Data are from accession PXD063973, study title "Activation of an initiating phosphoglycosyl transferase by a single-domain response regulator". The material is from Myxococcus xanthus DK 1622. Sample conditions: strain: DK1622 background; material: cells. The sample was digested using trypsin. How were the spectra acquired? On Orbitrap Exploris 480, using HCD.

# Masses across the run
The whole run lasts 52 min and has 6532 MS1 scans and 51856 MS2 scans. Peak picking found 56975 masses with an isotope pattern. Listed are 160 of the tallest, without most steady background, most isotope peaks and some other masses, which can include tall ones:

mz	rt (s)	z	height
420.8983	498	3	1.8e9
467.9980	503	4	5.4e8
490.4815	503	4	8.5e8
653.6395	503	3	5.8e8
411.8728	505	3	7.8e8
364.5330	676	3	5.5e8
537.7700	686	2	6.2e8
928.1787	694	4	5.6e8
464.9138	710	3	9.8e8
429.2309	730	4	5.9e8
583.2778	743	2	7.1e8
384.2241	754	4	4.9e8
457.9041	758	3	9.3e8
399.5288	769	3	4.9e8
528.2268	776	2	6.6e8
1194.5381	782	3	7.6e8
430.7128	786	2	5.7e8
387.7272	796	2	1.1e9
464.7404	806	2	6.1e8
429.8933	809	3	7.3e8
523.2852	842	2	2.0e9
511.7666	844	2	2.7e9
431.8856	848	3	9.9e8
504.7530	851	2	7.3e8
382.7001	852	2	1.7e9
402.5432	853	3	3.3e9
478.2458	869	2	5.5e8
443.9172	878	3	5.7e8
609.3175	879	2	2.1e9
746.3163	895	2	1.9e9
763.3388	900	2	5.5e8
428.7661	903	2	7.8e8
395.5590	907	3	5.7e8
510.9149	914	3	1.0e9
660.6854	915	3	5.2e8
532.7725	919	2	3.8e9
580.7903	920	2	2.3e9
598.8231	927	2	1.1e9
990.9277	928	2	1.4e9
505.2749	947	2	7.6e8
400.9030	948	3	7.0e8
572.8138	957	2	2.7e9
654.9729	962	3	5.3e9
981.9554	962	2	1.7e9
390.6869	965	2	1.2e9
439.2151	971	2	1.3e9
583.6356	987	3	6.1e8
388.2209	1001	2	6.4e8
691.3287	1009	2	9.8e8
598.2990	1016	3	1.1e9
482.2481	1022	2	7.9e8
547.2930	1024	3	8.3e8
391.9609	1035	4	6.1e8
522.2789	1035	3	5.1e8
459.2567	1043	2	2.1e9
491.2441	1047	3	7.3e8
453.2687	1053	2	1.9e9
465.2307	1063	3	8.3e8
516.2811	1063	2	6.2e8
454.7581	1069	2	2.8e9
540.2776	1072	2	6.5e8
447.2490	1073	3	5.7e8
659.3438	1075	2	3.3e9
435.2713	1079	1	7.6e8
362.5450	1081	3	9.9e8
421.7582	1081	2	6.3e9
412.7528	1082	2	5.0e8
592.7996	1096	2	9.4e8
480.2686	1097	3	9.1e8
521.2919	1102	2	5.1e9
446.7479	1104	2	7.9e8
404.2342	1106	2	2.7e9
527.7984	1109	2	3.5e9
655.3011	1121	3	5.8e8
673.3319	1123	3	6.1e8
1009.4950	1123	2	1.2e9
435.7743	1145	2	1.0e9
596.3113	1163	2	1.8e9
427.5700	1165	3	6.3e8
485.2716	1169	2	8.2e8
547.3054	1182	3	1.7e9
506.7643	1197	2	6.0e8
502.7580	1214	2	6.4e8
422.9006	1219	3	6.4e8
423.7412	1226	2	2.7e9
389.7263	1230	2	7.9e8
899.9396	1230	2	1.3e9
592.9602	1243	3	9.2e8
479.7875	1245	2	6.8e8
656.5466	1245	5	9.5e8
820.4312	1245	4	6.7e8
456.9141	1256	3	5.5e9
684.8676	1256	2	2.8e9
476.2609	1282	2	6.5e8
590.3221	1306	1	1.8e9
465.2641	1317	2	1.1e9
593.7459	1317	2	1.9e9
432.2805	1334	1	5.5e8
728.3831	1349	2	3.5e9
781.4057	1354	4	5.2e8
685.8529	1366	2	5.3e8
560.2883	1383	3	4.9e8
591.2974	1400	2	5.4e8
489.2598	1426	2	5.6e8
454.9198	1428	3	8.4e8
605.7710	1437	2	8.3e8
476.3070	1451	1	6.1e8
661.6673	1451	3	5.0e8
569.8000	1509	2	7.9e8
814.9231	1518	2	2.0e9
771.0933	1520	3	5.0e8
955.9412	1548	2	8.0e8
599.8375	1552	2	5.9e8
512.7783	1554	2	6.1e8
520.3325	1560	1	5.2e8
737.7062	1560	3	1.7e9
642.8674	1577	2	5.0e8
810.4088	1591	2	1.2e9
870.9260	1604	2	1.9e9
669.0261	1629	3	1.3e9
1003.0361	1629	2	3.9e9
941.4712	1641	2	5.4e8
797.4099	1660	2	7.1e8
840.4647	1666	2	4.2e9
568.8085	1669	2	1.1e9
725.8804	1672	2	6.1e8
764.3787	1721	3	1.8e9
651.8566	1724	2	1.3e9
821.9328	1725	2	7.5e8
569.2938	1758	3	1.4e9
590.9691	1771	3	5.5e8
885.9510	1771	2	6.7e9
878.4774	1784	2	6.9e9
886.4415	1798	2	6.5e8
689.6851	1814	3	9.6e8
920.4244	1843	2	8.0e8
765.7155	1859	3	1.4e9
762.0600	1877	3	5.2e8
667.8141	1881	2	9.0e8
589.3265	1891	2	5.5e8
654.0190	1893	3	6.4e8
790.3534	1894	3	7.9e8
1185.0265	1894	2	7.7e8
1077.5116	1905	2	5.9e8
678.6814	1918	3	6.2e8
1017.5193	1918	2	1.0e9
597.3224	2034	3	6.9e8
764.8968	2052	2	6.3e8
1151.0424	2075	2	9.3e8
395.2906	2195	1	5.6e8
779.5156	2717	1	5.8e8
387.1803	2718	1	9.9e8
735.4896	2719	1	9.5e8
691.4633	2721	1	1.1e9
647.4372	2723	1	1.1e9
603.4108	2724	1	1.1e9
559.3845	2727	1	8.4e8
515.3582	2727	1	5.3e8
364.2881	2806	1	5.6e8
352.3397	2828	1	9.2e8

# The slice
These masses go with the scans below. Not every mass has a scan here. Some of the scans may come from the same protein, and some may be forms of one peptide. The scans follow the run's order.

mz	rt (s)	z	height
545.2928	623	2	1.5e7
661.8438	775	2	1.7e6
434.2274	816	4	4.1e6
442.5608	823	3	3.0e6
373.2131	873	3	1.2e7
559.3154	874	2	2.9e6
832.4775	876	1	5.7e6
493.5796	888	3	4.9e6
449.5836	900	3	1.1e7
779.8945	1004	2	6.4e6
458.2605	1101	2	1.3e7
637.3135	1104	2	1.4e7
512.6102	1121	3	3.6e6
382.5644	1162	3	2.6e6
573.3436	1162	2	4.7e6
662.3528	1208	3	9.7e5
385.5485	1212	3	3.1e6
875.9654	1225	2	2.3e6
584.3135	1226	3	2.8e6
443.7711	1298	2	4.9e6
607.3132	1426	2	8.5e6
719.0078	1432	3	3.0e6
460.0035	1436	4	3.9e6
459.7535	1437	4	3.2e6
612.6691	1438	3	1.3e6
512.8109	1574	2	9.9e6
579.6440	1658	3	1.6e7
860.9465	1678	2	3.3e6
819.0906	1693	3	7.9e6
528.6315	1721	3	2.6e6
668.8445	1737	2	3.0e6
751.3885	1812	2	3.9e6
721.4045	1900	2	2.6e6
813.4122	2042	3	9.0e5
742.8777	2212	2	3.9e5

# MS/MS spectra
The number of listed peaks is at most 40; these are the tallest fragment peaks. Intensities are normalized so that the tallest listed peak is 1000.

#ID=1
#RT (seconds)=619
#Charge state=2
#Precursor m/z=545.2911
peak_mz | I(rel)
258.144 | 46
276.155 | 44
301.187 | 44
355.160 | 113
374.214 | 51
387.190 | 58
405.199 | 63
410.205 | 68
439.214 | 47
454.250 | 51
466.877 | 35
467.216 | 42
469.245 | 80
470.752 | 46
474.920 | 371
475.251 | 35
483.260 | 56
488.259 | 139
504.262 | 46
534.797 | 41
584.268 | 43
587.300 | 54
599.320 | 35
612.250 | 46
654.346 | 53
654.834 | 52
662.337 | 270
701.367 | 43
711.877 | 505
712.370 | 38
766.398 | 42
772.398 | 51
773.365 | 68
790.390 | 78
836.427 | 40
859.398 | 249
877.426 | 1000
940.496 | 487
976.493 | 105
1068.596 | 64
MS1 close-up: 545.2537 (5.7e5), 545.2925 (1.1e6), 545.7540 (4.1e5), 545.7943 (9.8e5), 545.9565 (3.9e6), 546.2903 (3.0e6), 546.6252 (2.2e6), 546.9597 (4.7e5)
Proposed sequence: LVSQGTVEEK
Conf.: very strong
Also possible: -
Fragment annotation: 258.144 is y2-H2O; 276.155 is y2; 387.190 is y3-H2O; 405.199 is y3; 439.214 is y8++; 504.262 is y4; 587.300 is y5-H2O; 662.337 is y6; 772.398 is y7-H2O; 773.365 is y7-NH3; 790.390 is y7; 877.426 is y8; 976.493 is y9
Another precursor seems to contribute: NVPQEKPAANVNAGAR/3 at m/z 545.96, with 374.214 is y4; 488.259 is y5; 701.367 is y7; 940.496 is y10; 1068.596 is y11

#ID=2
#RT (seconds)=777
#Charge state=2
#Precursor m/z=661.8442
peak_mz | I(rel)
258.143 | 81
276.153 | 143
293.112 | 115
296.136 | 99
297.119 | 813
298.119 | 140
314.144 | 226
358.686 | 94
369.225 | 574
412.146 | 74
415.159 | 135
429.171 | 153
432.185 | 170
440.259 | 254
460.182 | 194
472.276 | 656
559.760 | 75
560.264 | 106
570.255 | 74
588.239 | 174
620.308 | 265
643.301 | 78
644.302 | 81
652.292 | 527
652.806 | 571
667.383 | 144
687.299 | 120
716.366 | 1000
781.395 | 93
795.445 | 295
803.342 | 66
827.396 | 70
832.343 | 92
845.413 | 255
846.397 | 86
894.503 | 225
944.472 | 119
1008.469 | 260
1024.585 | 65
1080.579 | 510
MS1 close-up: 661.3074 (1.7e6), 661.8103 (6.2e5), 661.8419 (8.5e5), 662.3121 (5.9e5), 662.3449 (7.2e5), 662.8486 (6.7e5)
Proposed sequence: NQGEVQQVAPPR
Conf.: very strong
Also possible: -
Fragment annotation: 369.225 is y3; 412.146 is b4-NH3; 429.171 is b4; 440.259 is y4; 667.383 is y6; 795.445 is y7; 894.503 is y8; 1080.579 is y10

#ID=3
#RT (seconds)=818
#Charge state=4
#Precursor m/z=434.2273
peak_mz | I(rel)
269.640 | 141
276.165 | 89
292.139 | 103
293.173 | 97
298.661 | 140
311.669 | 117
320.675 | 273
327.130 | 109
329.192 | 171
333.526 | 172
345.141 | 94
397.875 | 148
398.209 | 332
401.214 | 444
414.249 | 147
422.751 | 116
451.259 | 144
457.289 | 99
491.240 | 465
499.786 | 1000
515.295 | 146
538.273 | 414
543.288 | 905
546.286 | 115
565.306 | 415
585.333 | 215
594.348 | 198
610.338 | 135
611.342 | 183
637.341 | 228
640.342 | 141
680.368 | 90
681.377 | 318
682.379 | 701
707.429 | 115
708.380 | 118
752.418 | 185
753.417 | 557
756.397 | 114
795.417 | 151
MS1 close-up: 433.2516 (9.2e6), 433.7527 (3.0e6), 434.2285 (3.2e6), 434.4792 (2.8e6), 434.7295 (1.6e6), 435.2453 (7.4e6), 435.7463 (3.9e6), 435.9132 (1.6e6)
Proposed sequence: VRGTEPLDASAVHPER
Conf.: very strong
Also possible: -
Fragment annotation: 269.640 is y4++; 311.669 is b6-H2O++; 320.675 is b6++; 345.141 is int. DASA; 397.875 is y11+++; 398.209 is y7++; 401.214 is y3; 414.249 is b4; 491.240 is y9++; 515.295 is a5; 538.273 is y4; 543.288 is b5; 637.341 is y5; 640.342 is b6; 708.380 is y6; 795.417 is y7

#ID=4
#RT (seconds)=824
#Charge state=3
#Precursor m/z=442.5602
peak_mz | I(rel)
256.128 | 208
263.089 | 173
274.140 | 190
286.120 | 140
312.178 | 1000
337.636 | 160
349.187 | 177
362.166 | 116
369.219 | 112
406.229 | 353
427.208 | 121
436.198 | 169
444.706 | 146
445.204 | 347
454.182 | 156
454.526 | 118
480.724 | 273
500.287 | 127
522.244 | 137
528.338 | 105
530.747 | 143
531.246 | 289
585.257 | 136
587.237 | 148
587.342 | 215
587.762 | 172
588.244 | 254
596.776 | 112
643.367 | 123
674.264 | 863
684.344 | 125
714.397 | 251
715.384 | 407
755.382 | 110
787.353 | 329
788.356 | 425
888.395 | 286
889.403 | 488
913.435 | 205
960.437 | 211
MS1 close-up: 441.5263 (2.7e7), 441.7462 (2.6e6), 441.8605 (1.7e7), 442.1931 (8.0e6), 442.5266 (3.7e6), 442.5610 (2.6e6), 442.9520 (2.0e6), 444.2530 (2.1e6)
Proposed sequence: VEALGTAVEDGHK
Conf.: weak
Also possible: -
Fragment annotation: 585.257 is y5; 684.344 is y6; 755.382 is y7; 913.435 is y9

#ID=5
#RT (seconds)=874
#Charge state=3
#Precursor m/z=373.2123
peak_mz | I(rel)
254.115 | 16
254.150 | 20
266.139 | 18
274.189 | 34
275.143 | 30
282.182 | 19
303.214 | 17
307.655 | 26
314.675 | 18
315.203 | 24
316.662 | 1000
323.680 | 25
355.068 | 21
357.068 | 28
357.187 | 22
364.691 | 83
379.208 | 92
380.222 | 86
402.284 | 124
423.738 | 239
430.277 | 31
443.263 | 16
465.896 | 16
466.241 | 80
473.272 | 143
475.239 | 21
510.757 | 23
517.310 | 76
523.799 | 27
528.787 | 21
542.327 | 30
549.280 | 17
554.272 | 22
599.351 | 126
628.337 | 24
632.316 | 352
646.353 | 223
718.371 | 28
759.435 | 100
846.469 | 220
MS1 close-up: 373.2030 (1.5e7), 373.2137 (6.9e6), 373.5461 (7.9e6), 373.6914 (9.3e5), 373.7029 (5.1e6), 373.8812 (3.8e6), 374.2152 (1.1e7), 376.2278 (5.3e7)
Proposed sequence: ATVSLEDVRK
Conf.: very strong
Also possible: -
Fragment annotation: 254.150 is b3-H2O; 303.214 is y2; 314.675 is y5-H2O++; 323.680 is y5++; 380.222 is y6++; 402.284 is y3; 423.738 is y7++; 473.272 is y8++; 517.310 is y4; 523.799 is y9++; 628.337 is y5-H2O; 646.353 is y5; 759.435 is y6; 846.469 is y7

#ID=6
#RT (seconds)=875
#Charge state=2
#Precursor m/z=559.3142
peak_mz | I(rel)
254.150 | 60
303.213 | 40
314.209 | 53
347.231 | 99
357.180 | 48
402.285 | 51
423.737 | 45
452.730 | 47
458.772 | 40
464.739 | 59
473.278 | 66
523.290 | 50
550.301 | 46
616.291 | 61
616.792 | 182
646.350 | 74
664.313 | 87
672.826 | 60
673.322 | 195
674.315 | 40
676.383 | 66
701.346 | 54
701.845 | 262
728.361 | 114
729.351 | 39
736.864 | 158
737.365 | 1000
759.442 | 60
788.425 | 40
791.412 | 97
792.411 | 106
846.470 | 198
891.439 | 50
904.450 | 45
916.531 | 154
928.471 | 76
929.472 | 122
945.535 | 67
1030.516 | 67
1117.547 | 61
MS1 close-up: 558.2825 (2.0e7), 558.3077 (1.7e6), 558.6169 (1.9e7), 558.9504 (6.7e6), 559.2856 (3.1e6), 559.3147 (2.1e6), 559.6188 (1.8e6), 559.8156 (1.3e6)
The same neutral mass as scan 5, at another charge and at about the same time. Recurring here: that scan's y2, y3, y5, y6, y7, y7++ and y8++.
Proposed sequence: ATVSLEDVRK
Conf.: very strong
Also possible: -
Fragment annotation: 254.150 is b3-H2O; 303.213 is y2; 402.285 is y3; 423.737 is y7++; 473.278 is y8++; 550.301 is p-H2O++; 646.350 is y5; 759.442 is y6; 846.470 is y7; 945.535 is y8

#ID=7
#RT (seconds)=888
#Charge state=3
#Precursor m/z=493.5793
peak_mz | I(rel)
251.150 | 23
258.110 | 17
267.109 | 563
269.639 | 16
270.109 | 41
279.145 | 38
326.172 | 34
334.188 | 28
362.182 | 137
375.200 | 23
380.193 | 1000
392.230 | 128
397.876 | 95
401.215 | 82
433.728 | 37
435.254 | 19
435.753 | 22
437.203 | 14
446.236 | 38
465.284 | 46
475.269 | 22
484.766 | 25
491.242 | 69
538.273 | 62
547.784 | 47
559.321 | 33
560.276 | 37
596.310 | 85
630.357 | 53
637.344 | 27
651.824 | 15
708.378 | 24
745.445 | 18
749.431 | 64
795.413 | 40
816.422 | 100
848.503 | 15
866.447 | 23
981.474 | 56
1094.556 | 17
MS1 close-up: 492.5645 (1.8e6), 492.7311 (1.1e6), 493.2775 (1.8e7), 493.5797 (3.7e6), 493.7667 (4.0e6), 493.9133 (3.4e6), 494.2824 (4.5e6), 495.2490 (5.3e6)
Relative to scan 3, the neutral mass is about 255.16 Da lighter. Recurring here: that scan's y3, y4, y4++, y5, y6, y7, y9++ and y11+++.
Proposed sequence: GTEPLDASAVHPER
Conf.: very strong
Also possible: -
Fragment annotation: 269.639 is y4++; 270.109 is b3-H2O; 397.876 is y11+++; 401.215 is y3; 433.728 is y8++; 491.242 is y9++; 538.273 is y4; 547.784 is y10++; 596.310 is y11++; 637.344 is y5; 651.824 is y12-H2O++; 708.378 is y6; 795.413 is y7; 866.447 is y8; 981.474 is y9; 1094.556 is y10

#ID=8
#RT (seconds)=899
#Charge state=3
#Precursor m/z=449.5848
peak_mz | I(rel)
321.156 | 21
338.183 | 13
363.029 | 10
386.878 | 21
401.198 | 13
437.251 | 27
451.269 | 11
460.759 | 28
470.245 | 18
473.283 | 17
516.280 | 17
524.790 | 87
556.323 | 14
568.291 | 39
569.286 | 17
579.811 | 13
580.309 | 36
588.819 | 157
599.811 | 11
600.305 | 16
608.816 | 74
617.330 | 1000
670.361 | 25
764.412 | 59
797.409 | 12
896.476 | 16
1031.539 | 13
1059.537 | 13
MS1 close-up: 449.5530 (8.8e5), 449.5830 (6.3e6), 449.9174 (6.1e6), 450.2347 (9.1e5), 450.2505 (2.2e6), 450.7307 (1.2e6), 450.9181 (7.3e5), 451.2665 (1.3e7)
Proposed sequence: IGQQRPVMVYR
Conf.: very strong
Also possible: -
Fragment annotation: 321.156 is y2-NH3; 338.183 is y2; 437.251 is y3; 460.759 is y7++; 470.245 is int. GQQR; 516.280 is y8-NH3++; 524.790 is y8++; 568.291 is y4; 580.309 is y9-NH3++; 588.819 is y9++; 608.816 is y10-NH3++; 617.330 is y10++; 764.412 is y6; 1031.539 is y8-NH3

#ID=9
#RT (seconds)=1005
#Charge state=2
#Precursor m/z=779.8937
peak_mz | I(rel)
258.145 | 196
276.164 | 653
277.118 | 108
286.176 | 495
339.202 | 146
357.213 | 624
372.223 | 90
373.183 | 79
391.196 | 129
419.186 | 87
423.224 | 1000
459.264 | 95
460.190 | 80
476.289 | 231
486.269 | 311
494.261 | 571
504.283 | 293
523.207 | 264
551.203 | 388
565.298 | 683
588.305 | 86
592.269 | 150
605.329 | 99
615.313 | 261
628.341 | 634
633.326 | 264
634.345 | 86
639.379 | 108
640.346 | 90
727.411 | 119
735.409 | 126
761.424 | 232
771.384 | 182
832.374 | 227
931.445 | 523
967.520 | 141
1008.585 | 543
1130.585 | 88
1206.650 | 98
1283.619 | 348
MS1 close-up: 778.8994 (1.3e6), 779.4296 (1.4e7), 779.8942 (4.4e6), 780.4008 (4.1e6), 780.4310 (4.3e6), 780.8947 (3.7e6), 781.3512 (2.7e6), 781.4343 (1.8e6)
Proposed sequence: (-17.03)-QAAC(+57.02)HPALVPGQQAK
Conf.: weak
Also possible: -
Fragment annotation: 523.207 is a5; 551.203 is b5; 628.341 is y6; 727.411 is y7; 771.384 is p-NH3++; 832.374 is b8; 931.445 is b9; 1008.585 is y10

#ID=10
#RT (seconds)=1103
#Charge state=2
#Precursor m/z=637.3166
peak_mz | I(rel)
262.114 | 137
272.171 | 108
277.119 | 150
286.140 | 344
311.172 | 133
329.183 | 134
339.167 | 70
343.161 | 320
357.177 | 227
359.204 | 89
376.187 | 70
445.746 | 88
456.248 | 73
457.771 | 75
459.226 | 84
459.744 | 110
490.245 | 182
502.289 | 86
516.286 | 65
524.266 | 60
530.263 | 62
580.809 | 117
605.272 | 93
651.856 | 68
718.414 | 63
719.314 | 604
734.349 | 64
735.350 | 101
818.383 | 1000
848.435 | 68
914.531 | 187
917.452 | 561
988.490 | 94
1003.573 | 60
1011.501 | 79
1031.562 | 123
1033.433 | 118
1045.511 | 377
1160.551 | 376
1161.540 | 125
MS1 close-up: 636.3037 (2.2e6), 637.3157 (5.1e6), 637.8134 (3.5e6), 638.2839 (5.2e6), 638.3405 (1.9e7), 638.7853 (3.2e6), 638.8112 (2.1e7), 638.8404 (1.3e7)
Proposed sequence: IDGAVVNDMSPR
Conf.: very strong
Also possible: -
Fragment annotation: 272.171 is y2; 286.140 is b3; 329.183 is a4; 339.167 is b4-H2O; 343.161 is int. DGAV; 357.177 is b4; 359.204 is y3; 456.248 is b5; 459.226 is y8++; 490.245 is y4; 605.272 is y5; 719.314 is y6; 818.383 is y7; 917.452 is y8; 988.490 is y9; 1045.511 is y10

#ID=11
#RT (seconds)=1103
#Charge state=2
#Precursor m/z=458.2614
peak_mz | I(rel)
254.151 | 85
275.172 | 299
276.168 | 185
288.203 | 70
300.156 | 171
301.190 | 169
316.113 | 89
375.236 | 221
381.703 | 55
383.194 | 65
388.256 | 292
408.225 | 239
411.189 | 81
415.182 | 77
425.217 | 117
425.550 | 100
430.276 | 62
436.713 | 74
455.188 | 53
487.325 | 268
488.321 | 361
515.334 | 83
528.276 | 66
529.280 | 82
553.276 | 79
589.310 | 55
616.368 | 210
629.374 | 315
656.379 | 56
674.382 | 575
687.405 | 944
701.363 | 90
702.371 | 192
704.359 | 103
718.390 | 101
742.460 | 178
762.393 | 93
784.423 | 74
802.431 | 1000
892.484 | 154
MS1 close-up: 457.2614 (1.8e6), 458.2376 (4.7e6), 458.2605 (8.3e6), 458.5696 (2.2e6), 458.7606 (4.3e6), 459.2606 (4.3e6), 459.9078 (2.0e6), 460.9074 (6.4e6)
Proposed sequence: LDAEVLGAK
Conf.: very strong
Also possible: -
Fragment annotation: 275.172 is y3; 300.156 is b3; 316.113 is int. DAE; 388.256 is y4; 411.189 is b4-H2O; 415.182 is int. DAEV; 487.325 is y5; 616.368 is y6; 687.405 is y7; 784.423 is y8-H2O; 802.431 is y8
Another precursor seems to contribute: ATINQLVR/2 at m/z 457.78, with 515.334 is y4; 528.276 is b5; 629.374 is y5; 742.460 is y6

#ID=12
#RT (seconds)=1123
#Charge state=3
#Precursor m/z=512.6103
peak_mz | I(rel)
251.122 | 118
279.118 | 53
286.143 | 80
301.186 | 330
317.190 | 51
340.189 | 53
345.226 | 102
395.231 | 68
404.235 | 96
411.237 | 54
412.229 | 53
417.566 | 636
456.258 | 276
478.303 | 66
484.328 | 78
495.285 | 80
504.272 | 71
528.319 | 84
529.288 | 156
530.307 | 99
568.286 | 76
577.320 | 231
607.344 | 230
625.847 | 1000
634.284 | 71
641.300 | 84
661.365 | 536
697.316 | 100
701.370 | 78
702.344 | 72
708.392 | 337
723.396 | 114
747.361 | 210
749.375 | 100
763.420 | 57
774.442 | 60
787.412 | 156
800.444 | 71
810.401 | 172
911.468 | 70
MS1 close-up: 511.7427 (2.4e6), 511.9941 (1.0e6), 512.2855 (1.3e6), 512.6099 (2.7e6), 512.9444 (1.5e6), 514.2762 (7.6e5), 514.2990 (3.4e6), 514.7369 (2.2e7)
Proposed sequence: DVAPELPPRTDAVR
Conf.: strong
Also possible: -
Fragment annotation: 286.143 is b3; 340.189 is int. PEL; 345.226 is y3; 417.566 is y11+++; 456.258 is y8++; 577.320 is y10++; 625.847 is y11++; 661.365 is y12++

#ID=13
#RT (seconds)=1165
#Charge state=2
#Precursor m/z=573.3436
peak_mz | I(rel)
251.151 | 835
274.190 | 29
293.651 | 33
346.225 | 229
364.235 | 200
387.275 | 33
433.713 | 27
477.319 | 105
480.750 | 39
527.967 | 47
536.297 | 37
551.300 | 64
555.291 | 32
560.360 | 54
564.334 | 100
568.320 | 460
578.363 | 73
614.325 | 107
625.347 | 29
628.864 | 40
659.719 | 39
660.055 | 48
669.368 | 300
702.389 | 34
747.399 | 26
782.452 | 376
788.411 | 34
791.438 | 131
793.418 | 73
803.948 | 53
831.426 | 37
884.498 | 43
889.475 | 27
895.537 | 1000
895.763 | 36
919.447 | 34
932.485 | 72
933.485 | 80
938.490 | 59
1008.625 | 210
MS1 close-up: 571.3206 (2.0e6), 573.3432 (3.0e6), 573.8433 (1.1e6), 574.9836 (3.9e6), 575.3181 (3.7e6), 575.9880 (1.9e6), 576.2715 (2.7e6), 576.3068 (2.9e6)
Proposed sequence: HLLLTPPAGAR
Conf.: very strong
Also possible: -
Fragment annotation: 251.151 is b2; 346.225 is b3-H2O; 364.235 is b3; 477.319 is b4; 551.300 is y6-NH3; 560.360 is b5-H2O; 564.334 is p-H2O++; 568.320 is y6; 578.363 is b5; 669.368 is y7; 782.452 is y8; 895.537 is y9; 1008.625 is y10

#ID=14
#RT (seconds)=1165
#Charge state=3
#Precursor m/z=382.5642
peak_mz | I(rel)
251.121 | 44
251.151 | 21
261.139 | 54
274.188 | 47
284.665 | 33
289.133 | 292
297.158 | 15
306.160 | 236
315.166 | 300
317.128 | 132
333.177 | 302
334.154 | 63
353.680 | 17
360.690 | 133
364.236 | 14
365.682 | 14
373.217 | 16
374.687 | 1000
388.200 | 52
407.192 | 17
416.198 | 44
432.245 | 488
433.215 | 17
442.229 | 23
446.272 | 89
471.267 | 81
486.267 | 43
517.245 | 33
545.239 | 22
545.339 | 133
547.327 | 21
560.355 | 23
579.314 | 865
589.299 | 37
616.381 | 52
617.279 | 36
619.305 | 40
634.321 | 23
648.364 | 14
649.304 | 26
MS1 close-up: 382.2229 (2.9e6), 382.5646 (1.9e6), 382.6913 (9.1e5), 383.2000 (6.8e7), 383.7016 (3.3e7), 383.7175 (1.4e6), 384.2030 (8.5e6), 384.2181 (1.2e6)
Proposed sequence: HLLLTPPAGAR
Conf.: strong
Also possible: -
Fragment annotation: 251.151 is b2; 284.665 is y6++; 364.236 is b3; 471.267 is y5; 560.355 is b5-H2O

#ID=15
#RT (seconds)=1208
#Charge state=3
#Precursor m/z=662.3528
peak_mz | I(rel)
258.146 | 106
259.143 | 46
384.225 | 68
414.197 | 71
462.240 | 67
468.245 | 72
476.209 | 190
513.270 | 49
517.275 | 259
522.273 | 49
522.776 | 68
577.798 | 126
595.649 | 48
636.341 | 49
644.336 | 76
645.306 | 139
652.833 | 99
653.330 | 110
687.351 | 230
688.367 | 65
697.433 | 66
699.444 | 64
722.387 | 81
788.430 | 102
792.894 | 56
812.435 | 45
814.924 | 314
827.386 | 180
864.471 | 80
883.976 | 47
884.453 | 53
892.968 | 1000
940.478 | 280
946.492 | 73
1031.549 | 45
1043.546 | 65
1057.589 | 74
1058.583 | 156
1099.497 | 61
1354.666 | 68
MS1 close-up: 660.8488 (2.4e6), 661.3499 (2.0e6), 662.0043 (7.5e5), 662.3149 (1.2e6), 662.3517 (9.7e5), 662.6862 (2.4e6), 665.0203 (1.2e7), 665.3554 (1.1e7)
Proposed sequence: SIGVGQYQHDVDQGLLKK
Conf.: weak
Also possible: -
Fragment annotation: 258.146 is b3; 414.197 is int. DQGL; 595.649 is y16+++; 687.351 is b7-H2O; 722.387 is y12++; 814.924 is y14++; 864.471 is y15++; 883.976 is y16-H2O++; 884.453 is y16-NH3++; 892.968 is y16++
Another precursor seems to contribute: PTIRDDEIPSATGIPSSAR/3 at m/z 661.68, with 517.275 is y5; 788.430 is y8; 940.478 is b8; 946.492 is y10; 1043.546 is y11

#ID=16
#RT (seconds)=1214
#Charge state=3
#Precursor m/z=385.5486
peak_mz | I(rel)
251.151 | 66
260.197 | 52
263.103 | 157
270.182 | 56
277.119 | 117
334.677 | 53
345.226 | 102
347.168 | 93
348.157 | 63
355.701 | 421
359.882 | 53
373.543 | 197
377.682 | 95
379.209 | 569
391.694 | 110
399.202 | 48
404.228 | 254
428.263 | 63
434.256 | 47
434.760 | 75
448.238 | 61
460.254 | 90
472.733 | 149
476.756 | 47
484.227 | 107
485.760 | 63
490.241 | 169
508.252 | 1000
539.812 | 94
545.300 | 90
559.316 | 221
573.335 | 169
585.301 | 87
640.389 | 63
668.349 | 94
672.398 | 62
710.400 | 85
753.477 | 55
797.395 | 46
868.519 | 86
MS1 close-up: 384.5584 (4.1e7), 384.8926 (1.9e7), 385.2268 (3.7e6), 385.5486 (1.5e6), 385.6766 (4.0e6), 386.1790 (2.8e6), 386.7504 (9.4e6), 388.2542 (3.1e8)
Proposed sequence: ALYPHLDVAR
Conf.: very strong
Also possible: -
Fragment annotation: 345.226 is y3; 355.701 is y6++; 404.228 is y7++; 460.254 is y4; 476.756 is y8-H2O++; 485.760 is y8++; 573.335 is y5; 710.400 is y6

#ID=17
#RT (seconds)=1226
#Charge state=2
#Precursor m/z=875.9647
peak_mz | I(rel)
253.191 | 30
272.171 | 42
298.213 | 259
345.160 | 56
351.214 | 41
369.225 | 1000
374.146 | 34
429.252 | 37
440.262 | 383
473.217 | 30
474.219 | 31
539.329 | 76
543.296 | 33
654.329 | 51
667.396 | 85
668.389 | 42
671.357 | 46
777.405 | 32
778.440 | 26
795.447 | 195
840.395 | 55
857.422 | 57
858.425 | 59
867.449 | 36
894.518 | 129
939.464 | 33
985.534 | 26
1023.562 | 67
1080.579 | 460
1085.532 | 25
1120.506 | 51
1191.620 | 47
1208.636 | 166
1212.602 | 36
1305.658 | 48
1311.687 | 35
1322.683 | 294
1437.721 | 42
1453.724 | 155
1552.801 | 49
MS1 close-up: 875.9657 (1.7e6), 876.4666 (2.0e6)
Against scan 2, the neutral mass is about 428.24 Da heavier. The peaks in common include that scan's y3, y4, y6, y7, y8 and y10. Moved by the same mass: that scan's b4 to 857.422 (b8 here).
Proposed sequence: VVVMNQGEVQQVAPPR
Conf.: very strong
Also possible: -
Fragment annotation: 272.171 is y2; 298.213 is b3; 345.160 is int. VMN; 351.214 is y3-H2O; 369.225 is y3; 429.252 is b4; 440.262 is y4; 473.217 is int. VMNQ; 539.329 is y5; 543.296 is b5; 654.329 is b6-NH3; 667.396 is y6; 671.357 is b6; 795.447 is y7; 840.395 is b8-NH3; 857.422 is b8; 858.425 is b8 13C; 867.449 is p-NH3++; 894.518 is y8; 939.464 is b9-NH3; 1023.562 is y9; 1080.579 is y10; 1191.620 is y11-NH3; 1208.636 is y11; 1212.602 is b11; 1305.658 is y12-NH3; 1311.687 is b12; 1322.683 is y12; 1453.724 is y13; 1552.801 is y14

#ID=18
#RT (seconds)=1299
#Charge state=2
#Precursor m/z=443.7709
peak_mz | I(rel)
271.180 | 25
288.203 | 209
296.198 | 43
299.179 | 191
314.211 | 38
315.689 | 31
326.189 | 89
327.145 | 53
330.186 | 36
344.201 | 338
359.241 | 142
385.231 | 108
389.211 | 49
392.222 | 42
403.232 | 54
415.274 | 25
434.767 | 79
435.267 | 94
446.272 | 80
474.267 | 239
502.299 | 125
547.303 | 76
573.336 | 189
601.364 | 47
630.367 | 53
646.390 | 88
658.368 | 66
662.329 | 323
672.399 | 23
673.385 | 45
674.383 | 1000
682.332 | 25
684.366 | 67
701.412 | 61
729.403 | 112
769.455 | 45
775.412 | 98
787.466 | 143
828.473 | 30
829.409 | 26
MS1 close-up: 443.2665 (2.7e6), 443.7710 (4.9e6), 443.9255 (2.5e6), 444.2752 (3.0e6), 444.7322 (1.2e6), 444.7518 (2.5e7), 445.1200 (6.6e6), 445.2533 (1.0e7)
Proposed sequence: VLTVDLAR
Conf.: very strong
Also possible: -
Fragment annotation: 296.198 is b3-H2O; 314.211 is b3; 359.241 is y3; 385.231 is y7-H2O++; 434.767 is p-H2O++; 474.267 is y4; 573.336 is y5; 674.383 is y6; 769.455 is y7-H2O; 787.466 is y7
Another precursor seems to contribute: ALRPGYAVVDLR/3 at m/z 443.93, with 288.203 is y2; 403.232 is y3; 502.299 is y4; 601.364 is y5; 658.368 is b6; 729.403 is b7; 828.473 is b8

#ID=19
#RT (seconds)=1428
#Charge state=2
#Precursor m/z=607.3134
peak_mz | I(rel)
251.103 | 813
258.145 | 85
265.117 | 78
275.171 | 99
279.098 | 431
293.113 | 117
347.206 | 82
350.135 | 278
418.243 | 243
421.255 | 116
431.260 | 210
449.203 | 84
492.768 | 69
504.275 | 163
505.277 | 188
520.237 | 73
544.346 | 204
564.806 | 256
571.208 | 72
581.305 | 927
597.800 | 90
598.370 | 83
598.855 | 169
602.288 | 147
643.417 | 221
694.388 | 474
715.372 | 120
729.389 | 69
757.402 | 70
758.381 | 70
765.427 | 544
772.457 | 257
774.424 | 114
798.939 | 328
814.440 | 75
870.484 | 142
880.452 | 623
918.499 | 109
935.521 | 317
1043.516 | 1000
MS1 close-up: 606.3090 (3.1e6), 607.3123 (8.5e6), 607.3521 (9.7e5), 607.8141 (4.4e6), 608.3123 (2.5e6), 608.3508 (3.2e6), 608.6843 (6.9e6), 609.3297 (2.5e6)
Proposed sequence: AVYDAIYAATR
Conf.: very strong
Also possible: -
Fragment annotation: 251.103 is int. YD-CO; 279.098 is int. YD; 347.206 is y3; 350.135 is int. YDA; 418.243 is y4; 449.203 is b4; 520.237 is b5; 581.305 is y5; 694.388 is y6; 765.427 is y7; 880.452 is y8; 1043.516 is y9

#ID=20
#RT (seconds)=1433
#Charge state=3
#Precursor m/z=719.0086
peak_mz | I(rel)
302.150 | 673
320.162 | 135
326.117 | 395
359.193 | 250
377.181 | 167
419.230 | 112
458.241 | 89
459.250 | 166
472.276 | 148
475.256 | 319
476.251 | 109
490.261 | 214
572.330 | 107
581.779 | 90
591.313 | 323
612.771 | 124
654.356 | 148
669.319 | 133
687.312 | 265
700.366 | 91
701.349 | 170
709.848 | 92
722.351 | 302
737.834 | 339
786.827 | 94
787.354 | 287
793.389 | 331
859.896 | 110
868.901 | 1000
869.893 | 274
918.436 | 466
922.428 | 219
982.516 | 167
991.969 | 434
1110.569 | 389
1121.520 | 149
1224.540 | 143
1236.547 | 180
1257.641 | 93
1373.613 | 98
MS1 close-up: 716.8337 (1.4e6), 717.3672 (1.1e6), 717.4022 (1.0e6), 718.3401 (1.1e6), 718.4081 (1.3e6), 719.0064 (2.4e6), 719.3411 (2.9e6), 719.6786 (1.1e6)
Proposed sequence: ATFVYVTHDQAEAMTLSDR
Conf.: very strong
Also possible: -
Fragment annotation: 302.150 is b3-H2O; 320.162 is b3; 377.181 is y3; 419.230 is b4; 490.261 is y4; 581.779 is b10++; 591.313 is y5; 687.312 is y12++; 722.351 is y6; 737.834 is y13++; 793.389 is y7; 859.896 is y15-H2O++; 868.901 is y15++; 918.436 is y16++; 922.428 is y8; 991.969 is y17++; 1121.520 is y10; 1236.547 is y11; 1373.613 is y12

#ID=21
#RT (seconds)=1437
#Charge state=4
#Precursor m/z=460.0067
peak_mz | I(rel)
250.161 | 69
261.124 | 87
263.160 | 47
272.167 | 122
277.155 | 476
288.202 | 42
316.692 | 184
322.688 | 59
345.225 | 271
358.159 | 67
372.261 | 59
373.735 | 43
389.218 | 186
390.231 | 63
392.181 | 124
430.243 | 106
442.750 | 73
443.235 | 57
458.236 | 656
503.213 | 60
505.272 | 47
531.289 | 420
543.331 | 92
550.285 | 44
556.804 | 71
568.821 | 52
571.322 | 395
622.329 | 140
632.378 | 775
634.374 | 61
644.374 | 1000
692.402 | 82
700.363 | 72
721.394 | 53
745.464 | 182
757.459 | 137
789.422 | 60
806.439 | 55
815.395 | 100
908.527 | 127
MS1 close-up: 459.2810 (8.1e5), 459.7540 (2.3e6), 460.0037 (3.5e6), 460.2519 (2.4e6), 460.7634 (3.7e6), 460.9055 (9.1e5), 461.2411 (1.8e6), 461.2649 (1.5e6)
Proposed sequence: ARTELEDLYLPYKPK at M+1
Conf.: strong
Also possible: -
Fragment annotation: 261.124 is int. PY; 277.155 is b5-H2O++; 316.692 is y5++; 358.159 is int. LED; 372.261 is y3; 389.218 is int. PYK; 392.181 is int. DLY; 430.243 is a4; 458.236 is b4; 568.821 is y9++; 571.322 is b5; 632.378 is y5; 700.363 is b6; 745.464 is y6; 815.395 is b7; 908.527 is y7

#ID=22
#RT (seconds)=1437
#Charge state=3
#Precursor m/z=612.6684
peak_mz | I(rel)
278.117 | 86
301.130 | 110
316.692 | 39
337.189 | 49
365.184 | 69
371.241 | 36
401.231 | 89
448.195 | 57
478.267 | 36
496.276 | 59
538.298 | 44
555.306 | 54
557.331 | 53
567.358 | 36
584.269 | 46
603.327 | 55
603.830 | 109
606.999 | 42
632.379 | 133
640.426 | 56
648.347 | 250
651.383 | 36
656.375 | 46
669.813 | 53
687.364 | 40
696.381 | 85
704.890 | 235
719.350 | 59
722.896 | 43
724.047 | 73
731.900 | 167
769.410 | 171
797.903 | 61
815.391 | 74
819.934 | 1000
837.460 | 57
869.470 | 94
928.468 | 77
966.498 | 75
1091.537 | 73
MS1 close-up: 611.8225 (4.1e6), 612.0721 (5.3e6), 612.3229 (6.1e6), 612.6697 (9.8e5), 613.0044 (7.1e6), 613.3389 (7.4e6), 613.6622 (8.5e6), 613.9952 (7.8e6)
Proposed sequence: ARTELEDLYLPYKPK
Conf.: strong
Also possible: -
Fragment annotation: 316.692 is y5++; 606.999 is p-NH3+++; 632.379 is y5; 815.391 is b7; 928.468 is b8; 1091.537 is b9

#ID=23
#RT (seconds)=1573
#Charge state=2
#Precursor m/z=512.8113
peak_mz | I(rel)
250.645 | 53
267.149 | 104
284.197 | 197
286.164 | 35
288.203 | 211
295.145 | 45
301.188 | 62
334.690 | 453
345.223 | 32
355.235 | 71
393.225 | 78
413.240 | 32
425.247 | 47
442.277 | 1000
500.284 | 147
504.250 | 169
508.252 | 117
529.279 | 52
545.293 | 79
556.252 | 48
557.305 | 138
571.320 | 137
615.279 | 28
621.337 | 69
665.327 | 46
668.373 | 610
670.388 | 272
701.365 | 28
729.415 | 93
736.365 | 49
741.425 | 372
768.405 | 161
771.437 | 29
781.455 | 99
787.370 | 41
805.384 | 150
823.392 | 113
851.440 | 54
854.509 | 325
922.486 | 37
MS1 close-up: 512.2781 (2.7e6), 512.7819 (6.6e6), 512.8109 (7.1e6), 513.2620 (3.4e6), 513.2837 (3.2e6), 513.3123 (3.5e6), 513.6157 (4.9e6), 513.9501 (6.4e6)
Proposed sequence: AVLALDPGLR
Conf.: very strong
Also possible: -
Fragment annotation: 284.197 is b3; 288.203 is y2; 345.223 is y3; 355.235 is b4; 413.240 is int. LALD; 425.247 is y4-NH3; 442.277 is y4; 557.305 is y5; 670.388 is y6; 741.425 is y7; 854.509 is y8
Another precursor seems to contribute: QEFLDFAR/2 at m/z 513.26, with 393.225 is y3; 508.252 is y4; 621.337 is y5; 768.405 is y6

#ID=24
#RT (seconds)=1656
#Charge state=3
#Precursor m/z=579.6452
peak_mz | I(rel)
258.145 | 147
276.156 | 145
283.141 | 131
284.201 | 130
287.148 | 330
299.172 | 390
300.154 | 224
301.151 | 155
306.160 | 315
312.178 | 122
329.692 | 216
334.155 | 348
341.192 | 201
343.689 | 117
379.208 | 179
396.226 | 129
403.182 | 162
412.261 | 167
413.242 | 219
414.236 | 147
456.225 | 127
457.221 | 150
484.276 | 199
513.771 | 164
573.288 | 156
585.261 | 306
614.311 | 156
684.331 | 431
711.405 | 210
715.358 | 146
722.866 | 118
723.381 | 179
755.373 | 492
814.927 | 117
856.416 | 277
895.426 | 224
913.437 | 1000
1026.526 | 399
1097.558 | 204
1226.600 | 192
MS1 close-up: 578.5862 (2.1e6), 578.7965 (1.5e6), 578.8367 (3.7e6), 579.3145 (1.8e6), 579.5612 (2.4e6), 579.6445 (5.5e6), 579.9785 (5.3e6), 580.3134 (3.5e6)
Proposed sequence: VQALVEALGTAVEDGHK
Conf.: very strong
Also possible: -
Fragment annotation: 299.172 is b3; 300.154 is int. VEA; 334.155 is y6-NH3++; 341.192 is y3; 412.261 is b4; 413.242 is int. ALVE; 456.225 is y4; 457.221 is y9++; 513.771 is y10++; 585.261 is y5; 684.331 is y6; 711.405 is b7; 755.373 is y7; 856.416 is y8; 895.426 is y9-H2O; 913.437 is y9; 1026.526 is y10; 1097.558 is y11; 1226.600 is y12

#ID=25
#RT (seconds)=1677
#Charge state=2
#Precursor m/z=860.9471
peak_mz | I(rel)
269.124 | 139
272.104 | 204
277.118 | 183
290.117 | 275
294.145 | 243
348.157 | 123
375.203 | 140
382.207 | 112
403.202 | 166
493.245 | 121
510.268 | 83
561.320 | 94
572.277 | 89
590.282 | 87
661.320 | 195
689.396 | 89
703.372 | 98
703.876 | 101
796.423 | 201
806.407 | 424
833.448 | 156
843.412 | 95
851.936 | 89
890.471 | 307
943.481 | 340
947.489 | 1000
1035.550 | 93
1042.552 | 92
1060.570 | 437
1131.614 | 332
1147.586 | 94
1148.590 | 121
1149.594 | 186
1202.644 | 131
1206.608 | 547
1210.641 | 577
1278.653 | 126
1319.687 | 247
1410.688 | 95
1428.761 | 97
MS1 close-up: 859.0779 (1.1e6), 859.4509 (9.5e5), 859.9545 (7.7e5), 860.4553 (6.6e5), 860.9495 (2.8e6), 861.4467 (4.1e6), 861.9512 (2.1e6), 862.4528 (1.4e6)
Proposed sequence: ELFEAALGGGSGATAITR
Conf.: weak
Also possible: ELFEAALGGGSGATALTR (weak)
The sequence fits with Ile and with Leu.
Fragment annotation for the first candidate: 348.157 is int. FEA; 572.277 is b5-H2O; 590.282 is b5; 661.320 is b6; 689.396 is y7; 796.423 is y17++; 833.448 is y9; 851.936 is p-H2O++; 890.471 is y10; 947.489 is y11; 1060.570 is y12; 1131.614 is y13; 1202.644 is y14

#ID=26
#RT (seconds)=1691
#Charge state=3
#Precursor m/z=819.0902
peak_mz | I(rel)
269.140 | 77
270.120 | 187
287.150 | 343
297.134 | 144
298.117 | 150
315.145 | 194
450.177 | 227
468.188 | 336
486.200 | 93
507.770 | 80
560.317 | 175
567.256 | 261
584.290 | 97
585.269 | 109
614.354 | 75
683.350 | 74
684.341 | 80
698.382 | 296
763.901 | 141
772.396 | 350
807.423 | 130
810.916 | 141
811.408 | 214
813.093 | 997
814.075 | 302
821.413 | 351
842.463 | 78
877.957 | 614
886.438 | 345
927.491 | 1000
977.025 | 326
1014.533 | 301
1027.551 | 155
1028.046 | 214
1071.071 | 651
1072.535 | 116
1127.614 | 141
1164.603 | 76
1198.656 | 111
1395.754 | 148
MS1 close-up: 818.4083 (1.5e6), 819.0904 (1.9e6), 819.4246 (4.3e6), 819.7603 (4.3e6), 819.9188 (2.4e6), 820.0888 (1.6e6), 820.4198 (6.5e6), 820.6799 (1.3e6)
Proposed sequence: QWSTVVLDEAQAIKNPDSQVAR
Conf.: very strong
Also possible: -
Fragment annotation: 287.150 is a2; 297.134 is b2-H2O; 298.117 is b2-NH3; 315.145 is b2; 486.200 is b4-NH3; 507.770 is y9++; 560.317 is y5; 585.269 is b5-NH3; 683.350 is b6-H2O; 684.341 is b6-NH3; 763.901 is y14++; 772.396 is y7; 813.093 is p-H2O+++; 821.413 is y15++; 877.957 is y16++; 886.438 is y8; 927.491 is y17++; 977.025 is y18++; 1014.533 is y9; 1027.551 is y19++; 1028.046 is y19++ 13C; 1071.071 is y20++; 1127.614 is y10; 1198.656 is y11

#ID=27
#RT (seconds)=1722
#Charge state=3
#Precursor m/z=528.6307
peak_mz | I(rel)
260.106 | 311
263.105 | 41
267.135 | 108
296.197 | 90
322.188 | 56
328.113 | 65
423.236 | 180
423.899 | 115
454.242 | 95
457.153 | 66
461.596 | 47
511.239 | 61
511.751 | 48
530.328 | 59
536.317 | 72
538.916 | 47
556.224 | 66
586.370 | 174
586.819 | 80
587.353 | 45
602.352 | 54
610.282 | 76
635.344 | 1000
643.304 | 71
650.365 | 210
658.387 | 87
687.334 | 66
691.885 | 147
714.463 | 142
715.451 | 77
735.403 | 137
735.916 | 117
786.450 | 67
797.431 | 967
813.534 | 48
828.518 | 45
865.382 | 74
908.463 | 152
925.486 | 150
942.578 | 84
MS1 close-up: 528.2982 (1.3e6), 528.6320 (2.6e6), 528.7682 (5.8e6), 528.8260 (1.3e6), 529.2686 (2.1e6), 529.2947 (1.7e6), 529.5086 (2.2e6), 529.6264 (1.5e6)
Proposed sequence: LSLPDDEVKGLLAGR at M+1
Conf.: very strong
Also possible: -
Fragment annotation: 296.197 is b3-H2O; 328.113 is int. PDD; 423.899 is y12+++; 461.596 is y13+++; 556.224 is int. PDDEV; 586.370 is y6; 586.819 is y11++; 635.344 is y12++; 691.885 is y13++; 714.463 is y7; 735.403 is y14++; 813.534 is y8; 942.578 is y9

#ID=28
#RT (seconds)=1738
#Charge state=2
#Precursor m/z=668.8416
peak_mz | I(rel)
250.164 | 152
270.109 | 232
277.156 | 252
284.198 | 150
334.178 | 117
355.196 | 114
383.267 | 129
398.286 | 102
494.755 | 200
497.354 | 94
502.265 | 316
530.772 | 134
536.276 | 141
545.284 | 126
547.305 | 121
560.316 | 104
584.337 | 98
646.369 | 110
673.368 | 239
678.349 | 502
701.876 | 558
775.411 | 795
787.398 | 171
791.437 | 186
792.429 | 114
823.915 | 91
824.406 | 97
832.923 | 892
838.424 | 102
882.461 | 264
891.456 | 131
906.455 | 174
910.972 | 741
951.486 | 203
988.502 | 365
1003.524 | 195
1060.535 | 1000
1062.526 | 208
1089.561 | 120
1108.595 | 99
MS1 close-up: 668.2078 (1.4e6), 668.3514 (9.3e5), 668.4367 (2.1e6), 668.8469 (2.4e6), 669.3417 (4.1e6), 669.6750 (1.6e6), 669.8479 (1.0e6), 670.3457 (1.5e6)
Proposed sequence: YLGPDLGEMTLK
Conf.: strong
Also possible: -
Fragment annotation: 270.109 is int. GPD; 277.156 is b2; 334.178 is b3; 502.265 is y9++; 530.772 is y10++; 678.349 is y6; 791.437 is y7; 906.455 is y8; 1003.524 is y9; 1060.535 is y10

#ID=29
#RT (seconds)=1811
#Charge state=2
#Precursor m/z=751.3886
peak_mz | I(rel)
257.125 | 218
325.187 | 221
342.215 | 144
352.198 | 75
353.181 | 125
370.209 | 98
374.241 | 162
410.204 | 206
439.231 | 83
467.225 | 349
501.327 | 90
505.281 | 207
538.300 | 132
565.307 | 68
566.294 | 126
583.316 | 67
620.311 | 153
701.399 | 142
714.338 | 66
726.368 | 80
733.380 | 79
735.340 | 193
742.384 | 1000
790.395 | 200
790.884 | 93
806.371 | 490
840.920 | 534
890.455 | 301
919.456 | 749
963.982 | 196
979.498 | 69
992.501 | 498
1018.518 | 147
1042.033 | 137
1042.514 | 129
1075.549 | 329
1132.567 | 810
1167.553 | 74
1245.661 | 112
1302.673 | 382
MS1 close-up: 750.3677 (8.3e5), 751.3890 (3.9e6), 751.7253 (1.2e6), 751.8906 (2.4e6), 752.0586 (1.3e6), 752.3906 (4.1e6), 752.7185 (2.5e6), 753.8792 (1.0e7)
Proposed sequence: QAGLGGVLADDMGLGK
Conf.: very strong
Also possible: -
Fragment annotation: 257.125 is b3; 342.215 is a4; 352.198 is b4-H2O; 353.181 is b4-NH3; 370.209 is b4; 374.241 is y4; 410.204 is b5-NH3; 467.225 is b6-NH3; 505.281 is y5; 565.307 is b7-H2O; 566.294 is b7-NH3; 583.316 is b7; 620.311 is y6; 735.340 is y7; 742.384 is p-H2O++; 806.371 is y8; 919.456 is y9; 979.498 is b11-H2O; 1018.518 is y10; 1075.549 is y11; 1132.567 is y12; 1167.553 is b13-H2O; 1245.661 is y13; 1302.673 is y14

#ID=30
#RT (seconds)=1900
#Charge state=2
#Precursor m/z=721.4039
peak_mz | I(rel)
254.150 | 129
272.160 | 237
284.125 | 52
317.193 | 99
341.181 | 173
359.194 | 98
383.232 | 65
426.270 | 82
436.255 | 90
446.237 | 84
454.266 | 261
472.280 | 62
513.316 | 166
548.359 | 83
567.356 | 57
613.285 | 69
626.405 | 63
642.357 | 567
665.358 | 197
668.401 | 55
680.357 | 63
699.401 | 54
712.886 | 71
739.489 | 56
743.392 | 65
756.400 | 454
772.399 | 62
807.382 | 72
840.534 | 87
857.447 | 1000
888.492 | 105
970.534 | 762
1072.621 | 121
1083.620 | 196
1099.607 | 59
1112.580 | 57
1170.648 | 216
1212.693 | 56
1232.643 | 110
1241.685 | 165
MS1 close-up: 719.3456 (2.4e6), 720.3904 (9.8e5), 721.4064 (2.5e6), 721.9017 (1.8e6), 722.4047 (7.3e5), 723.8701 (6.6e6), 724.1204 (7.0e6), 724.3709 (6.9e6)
Proposed sequence: SLASLLTNPVEAAR
Conf.: very strong
Also possible: -
Fragment annotation: 254.150 is b3-H2O; 272.160 is b3; 317.193 is y3; 341.181 is b4-H2O; 359.194 is b4; 446.237 is y4; 454.266 is b5-H2O; 472.280 is b5; 567.356 is b6-H2O; 642.357 is y6; 668.401 is b7-H2O; 712.886 is p-NH3++; 756.400 is y7; 857.447 is y8; 970.534 is y9; 1083.620 is y10; 1170.648 is y11; 1241.685 is y12

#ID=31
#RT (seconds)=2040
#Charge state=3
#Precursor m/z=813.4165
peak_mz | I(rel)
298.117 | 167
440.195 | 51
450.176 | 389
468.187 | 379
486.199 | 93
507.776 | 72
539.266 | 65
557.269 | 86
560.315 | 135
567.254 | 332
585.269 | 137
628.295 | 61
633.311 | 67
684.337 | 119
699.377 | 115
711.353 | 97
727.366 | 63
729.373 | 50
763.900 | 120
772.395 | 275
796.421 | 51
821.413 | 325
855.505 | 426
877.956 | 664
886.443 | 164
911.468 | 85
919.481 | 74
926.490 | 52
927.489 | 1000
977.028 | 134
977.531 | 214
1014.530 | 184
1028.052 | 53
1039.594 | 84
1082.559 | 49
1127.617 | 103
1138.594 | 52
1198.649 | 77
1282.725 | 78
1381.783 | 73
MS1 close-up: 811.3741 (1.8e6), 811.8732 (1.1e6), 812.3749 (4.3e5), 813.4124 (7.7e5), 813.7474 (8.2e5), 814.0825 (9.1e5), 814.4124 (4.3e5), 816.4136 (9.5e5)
Compared with scan 26, the neutral mass is about 17.02 Da lighter. Recurring here: scan 26's y9++, y10, y11, y14++, y15++, y16++, y17++ and y18++. Shifted by that mass: that scan's b2 to 298.117.
Proposed sequence: (-17.03)-QWSTVVLDEAQAIKNPDSQVAR
Conf.: very strong
Also possible: -
Fragment annotation: 298.117 is b2; 468.187 is b4-H2O; 486.199 is b4; 507.776 is y9++; 557.269 is a5; 560.315 is y5; 567.254 is b5-H2O; 585.269 is b5; 684.337 is b6; 699.377 is y13++; 763.900 is y14++; 772.395 is y7; 821.413 is y15++; 877.956 is y16++; 886.443 is y8; 927.489 is y17++; 977.028 is y18++; 977.531 is y18++ 13C; 1014.530 is y9; 1127.617 is y10; 1198.649 is y11

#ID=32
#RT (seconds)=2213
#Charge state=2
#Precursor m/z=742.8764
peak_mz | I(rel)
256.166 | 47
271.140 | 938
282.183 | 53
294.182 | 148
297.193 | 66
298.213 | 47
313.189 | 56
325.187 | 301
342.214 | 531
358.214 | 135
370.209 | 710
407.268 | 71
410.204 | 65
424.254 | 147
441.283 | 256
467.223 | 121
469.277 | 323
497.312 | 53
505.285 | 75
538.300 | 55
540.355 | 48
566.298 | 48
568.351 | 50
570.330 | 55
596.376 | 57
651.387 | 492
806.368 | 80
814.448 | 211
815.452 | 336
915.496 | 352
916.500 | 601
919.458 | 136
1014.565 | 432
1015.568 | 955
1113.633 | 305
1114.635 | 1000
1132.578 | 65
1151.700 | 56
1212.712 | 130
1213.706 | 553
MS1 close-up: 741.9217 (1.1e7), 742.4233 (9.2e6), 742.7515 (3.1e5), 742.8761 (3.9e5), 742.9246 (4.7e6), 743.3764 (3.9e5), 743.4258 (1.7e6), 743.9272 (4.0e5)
Against scan 29, this peptide measures about 17.02 Da lighter. The peaks in common include scan 29's y5, y8, y9 and y12. Shifted by that mass: scan 29's b7 to 566.298.
Proposed sequence: (-17.03)-QAGLGGVLADDMGLGK
Conf.: strong
Also possible: -
Fragment annotation: 410.204 is b5; 467.223 is b6; 505.285 is y5; 538.300 is a7; 566.298 is b7; 806.368 is y8; 919.458 is y9; 1132.578 is y12
Another precursor seems to contribute: GGGVVVVTYPFIFK/2 at m/z 741.92, with 271.140 is b4; 294.182 is y2; 370.209 is b5; 407.268 is y3; 469.277 is b6; 568.351 is b7; 651.387 is y5; 814.448 is y6; 915.496 is y7; 1014.565 is y8; 1113.633 is y9; 1212.712 is y10

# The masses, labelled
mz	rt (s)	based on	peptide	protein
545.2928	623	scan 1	LVSQGTVEEK	SNF2/helicase domain protein (Q1DA44)
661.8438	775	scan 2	NQGEVQQVAPPR	Sugar ABC transporter, ATP-binding protein (Q1CW85)
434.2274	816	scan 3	VRGTEPLDASAVHPER	S1 RNA binding domain protein (Q1DCH5)
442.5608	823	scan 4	VEALGTAVEDGHK (uncertain)	SNF2/helicase domain protein (Q1DA44), if the peptide is right
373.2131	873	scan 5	ATVSLEDVRK	Sugar ABC transporter, ATP-binding protein (Q1CW85)
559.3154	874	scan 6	ATVSLEDVRK	Sugar ABC transporter, ATP-binding protein (Q1CW85)
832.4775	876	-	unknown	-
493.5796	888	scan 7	GTEPLDASAVHPER	S1 RNA binding domain protein (Q1DCH5)
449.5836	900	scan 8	IGQQRPVMVYR	SNF2/helicase domain protein (Q1DA44)
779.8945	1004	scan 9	(-17.03)-QAAC(+57.02)HPALVPGQQAK (uncertain)	SNF2/helicase domain protein (Q1DA44), if the peptide is right
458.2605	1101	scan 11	LDAEVLGAK	SNF2/helicase domain protein (Q1DA44)
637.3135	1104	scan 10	IDGAVVNDMSPR	Sugar ABC transporter, ATP-binding protein (Q1CW85)
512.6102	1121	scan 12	DVAPELPPRTDAVR	SNF2/helicase domain protein (Q1DA44)
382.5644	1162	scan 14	HLLLTPPAGAR	S1 RNA binding domain protein (Q1DCH5)
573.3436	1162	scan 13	HLLLTPPAGAR	S1 RNA binding domain protein (Q1DCH5)
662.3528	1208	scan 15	SIGVGQYQHDVDQGLLKK (uncertain)	S1 RNA binding domain protein (Q1DCH5), if the peptide is right
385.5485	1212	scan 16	ALYPHLDVAR	Sugar ABC transporter, ATP-binding protein (Q1CW85)
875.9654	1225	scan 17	VVVMNQGEVQQVAPPR	Sugar ABC transporter, ATP-binding protein (Q1CW85)
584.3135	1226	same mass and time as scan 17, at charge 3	VVVMNQGEVQQVAPPR	Sugar ABC transporter, ATP-binding protein (Q1CW85)
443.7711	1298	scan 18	VLTVDLAR	S1 RNA binding domain protein (Q1DCH5)
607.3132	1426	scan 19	AVYDAIYAATR	SNF2/helicase domain protein (Q1DA44)
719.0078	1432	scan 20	ATFVYVTHDQAEAMTLSDR	Sugar ABC transporter, ATP-binding protein (Q1CW85)
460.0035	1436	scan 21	ARTELEDLYLPYKPK at M+1	S1 RNA binding domain protein (Q1DCH5)
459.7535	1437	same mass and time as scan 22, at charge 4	ARTELEDLYLPYKPK	S1 RNA binding domain protein (Q1DCH5)
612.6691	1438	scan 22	ARTELEDLYLPYKPK	S1 RNA binding domain protein (Q1DCH5)
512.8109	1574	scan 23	AVLALDPGLR	S1 RNA binding domain protein (Q1DCH5)
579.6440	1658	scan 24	VQALVEALGTAVEDGHK	SNF2/helicase domain protein (Q1DA44)
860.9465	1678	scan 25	ELFEAALGGGSGATAITR (I or L uncertain)	SNF2/helicase domain protein (Q1DA44)
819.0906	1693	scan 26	QWSTVVLDEAQAIKNPDSQVAR	SNF2/helicase domain protein (Q1DA44)
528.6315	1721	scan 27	LSLPDDEVKGLLAGR at M+1	S1 RNA binding domain protein (Q1DCH5)
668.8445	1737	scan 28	YLGPDLGEMTLK	S1 RNA binding domain protein (Q1DCH5)
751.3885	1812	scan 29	QAGLGGVLADDMGLGK	SNF2/helicase domain protein (Q1DA44)
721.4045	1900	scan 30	SLASLLTNPVEAAR	SNF2/helicase domain protein (Q1DA44)
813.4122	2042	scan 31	(-17.03)-QWSTVVLDEAQAIKNPDSQVAR	SNF2/helicase domain protein (Q1DA44)
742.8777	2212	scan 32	(-17.03)-QAGLGGVLADDMGLGK	SNF2/helicase domain protein (Q1DA44)

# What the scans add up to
- Scans 1, 8, 11, 12, 19, 24, 25, 26, 29, 30, 31 and 32: 10 peptides of SNF2/helicase domain protein (MXAN_2258, Q1DA44). These scans cover residues 159-172, 581-596, 659-689, 766-779, 789-799, 843-859, 951-971 and 981-998 of its 1006 residues. Scans 4 and 9 may belong here too.
- Scans 2, 5, 6, 10, 16, 17 and 20: 6 peptides of Sugar ABC transporter, ATP-binding protein (MXAN_7225, Q1CW85). These scans cover residues 2-11, 63-74, 86-95 and 186-220 of its 337 residues.
- Scans 3, 7, 13, 14, 18, 21, 22, 23, 27 and 28: 8 peptides of S1 RNA binding domain protein (MXAN_1391, Q1DCH5). These scans cover residues 94-108, 240-254, 309-329, 549-564, 597-608 and 697-704 of its 783 residues. Scan 15 may belong here too.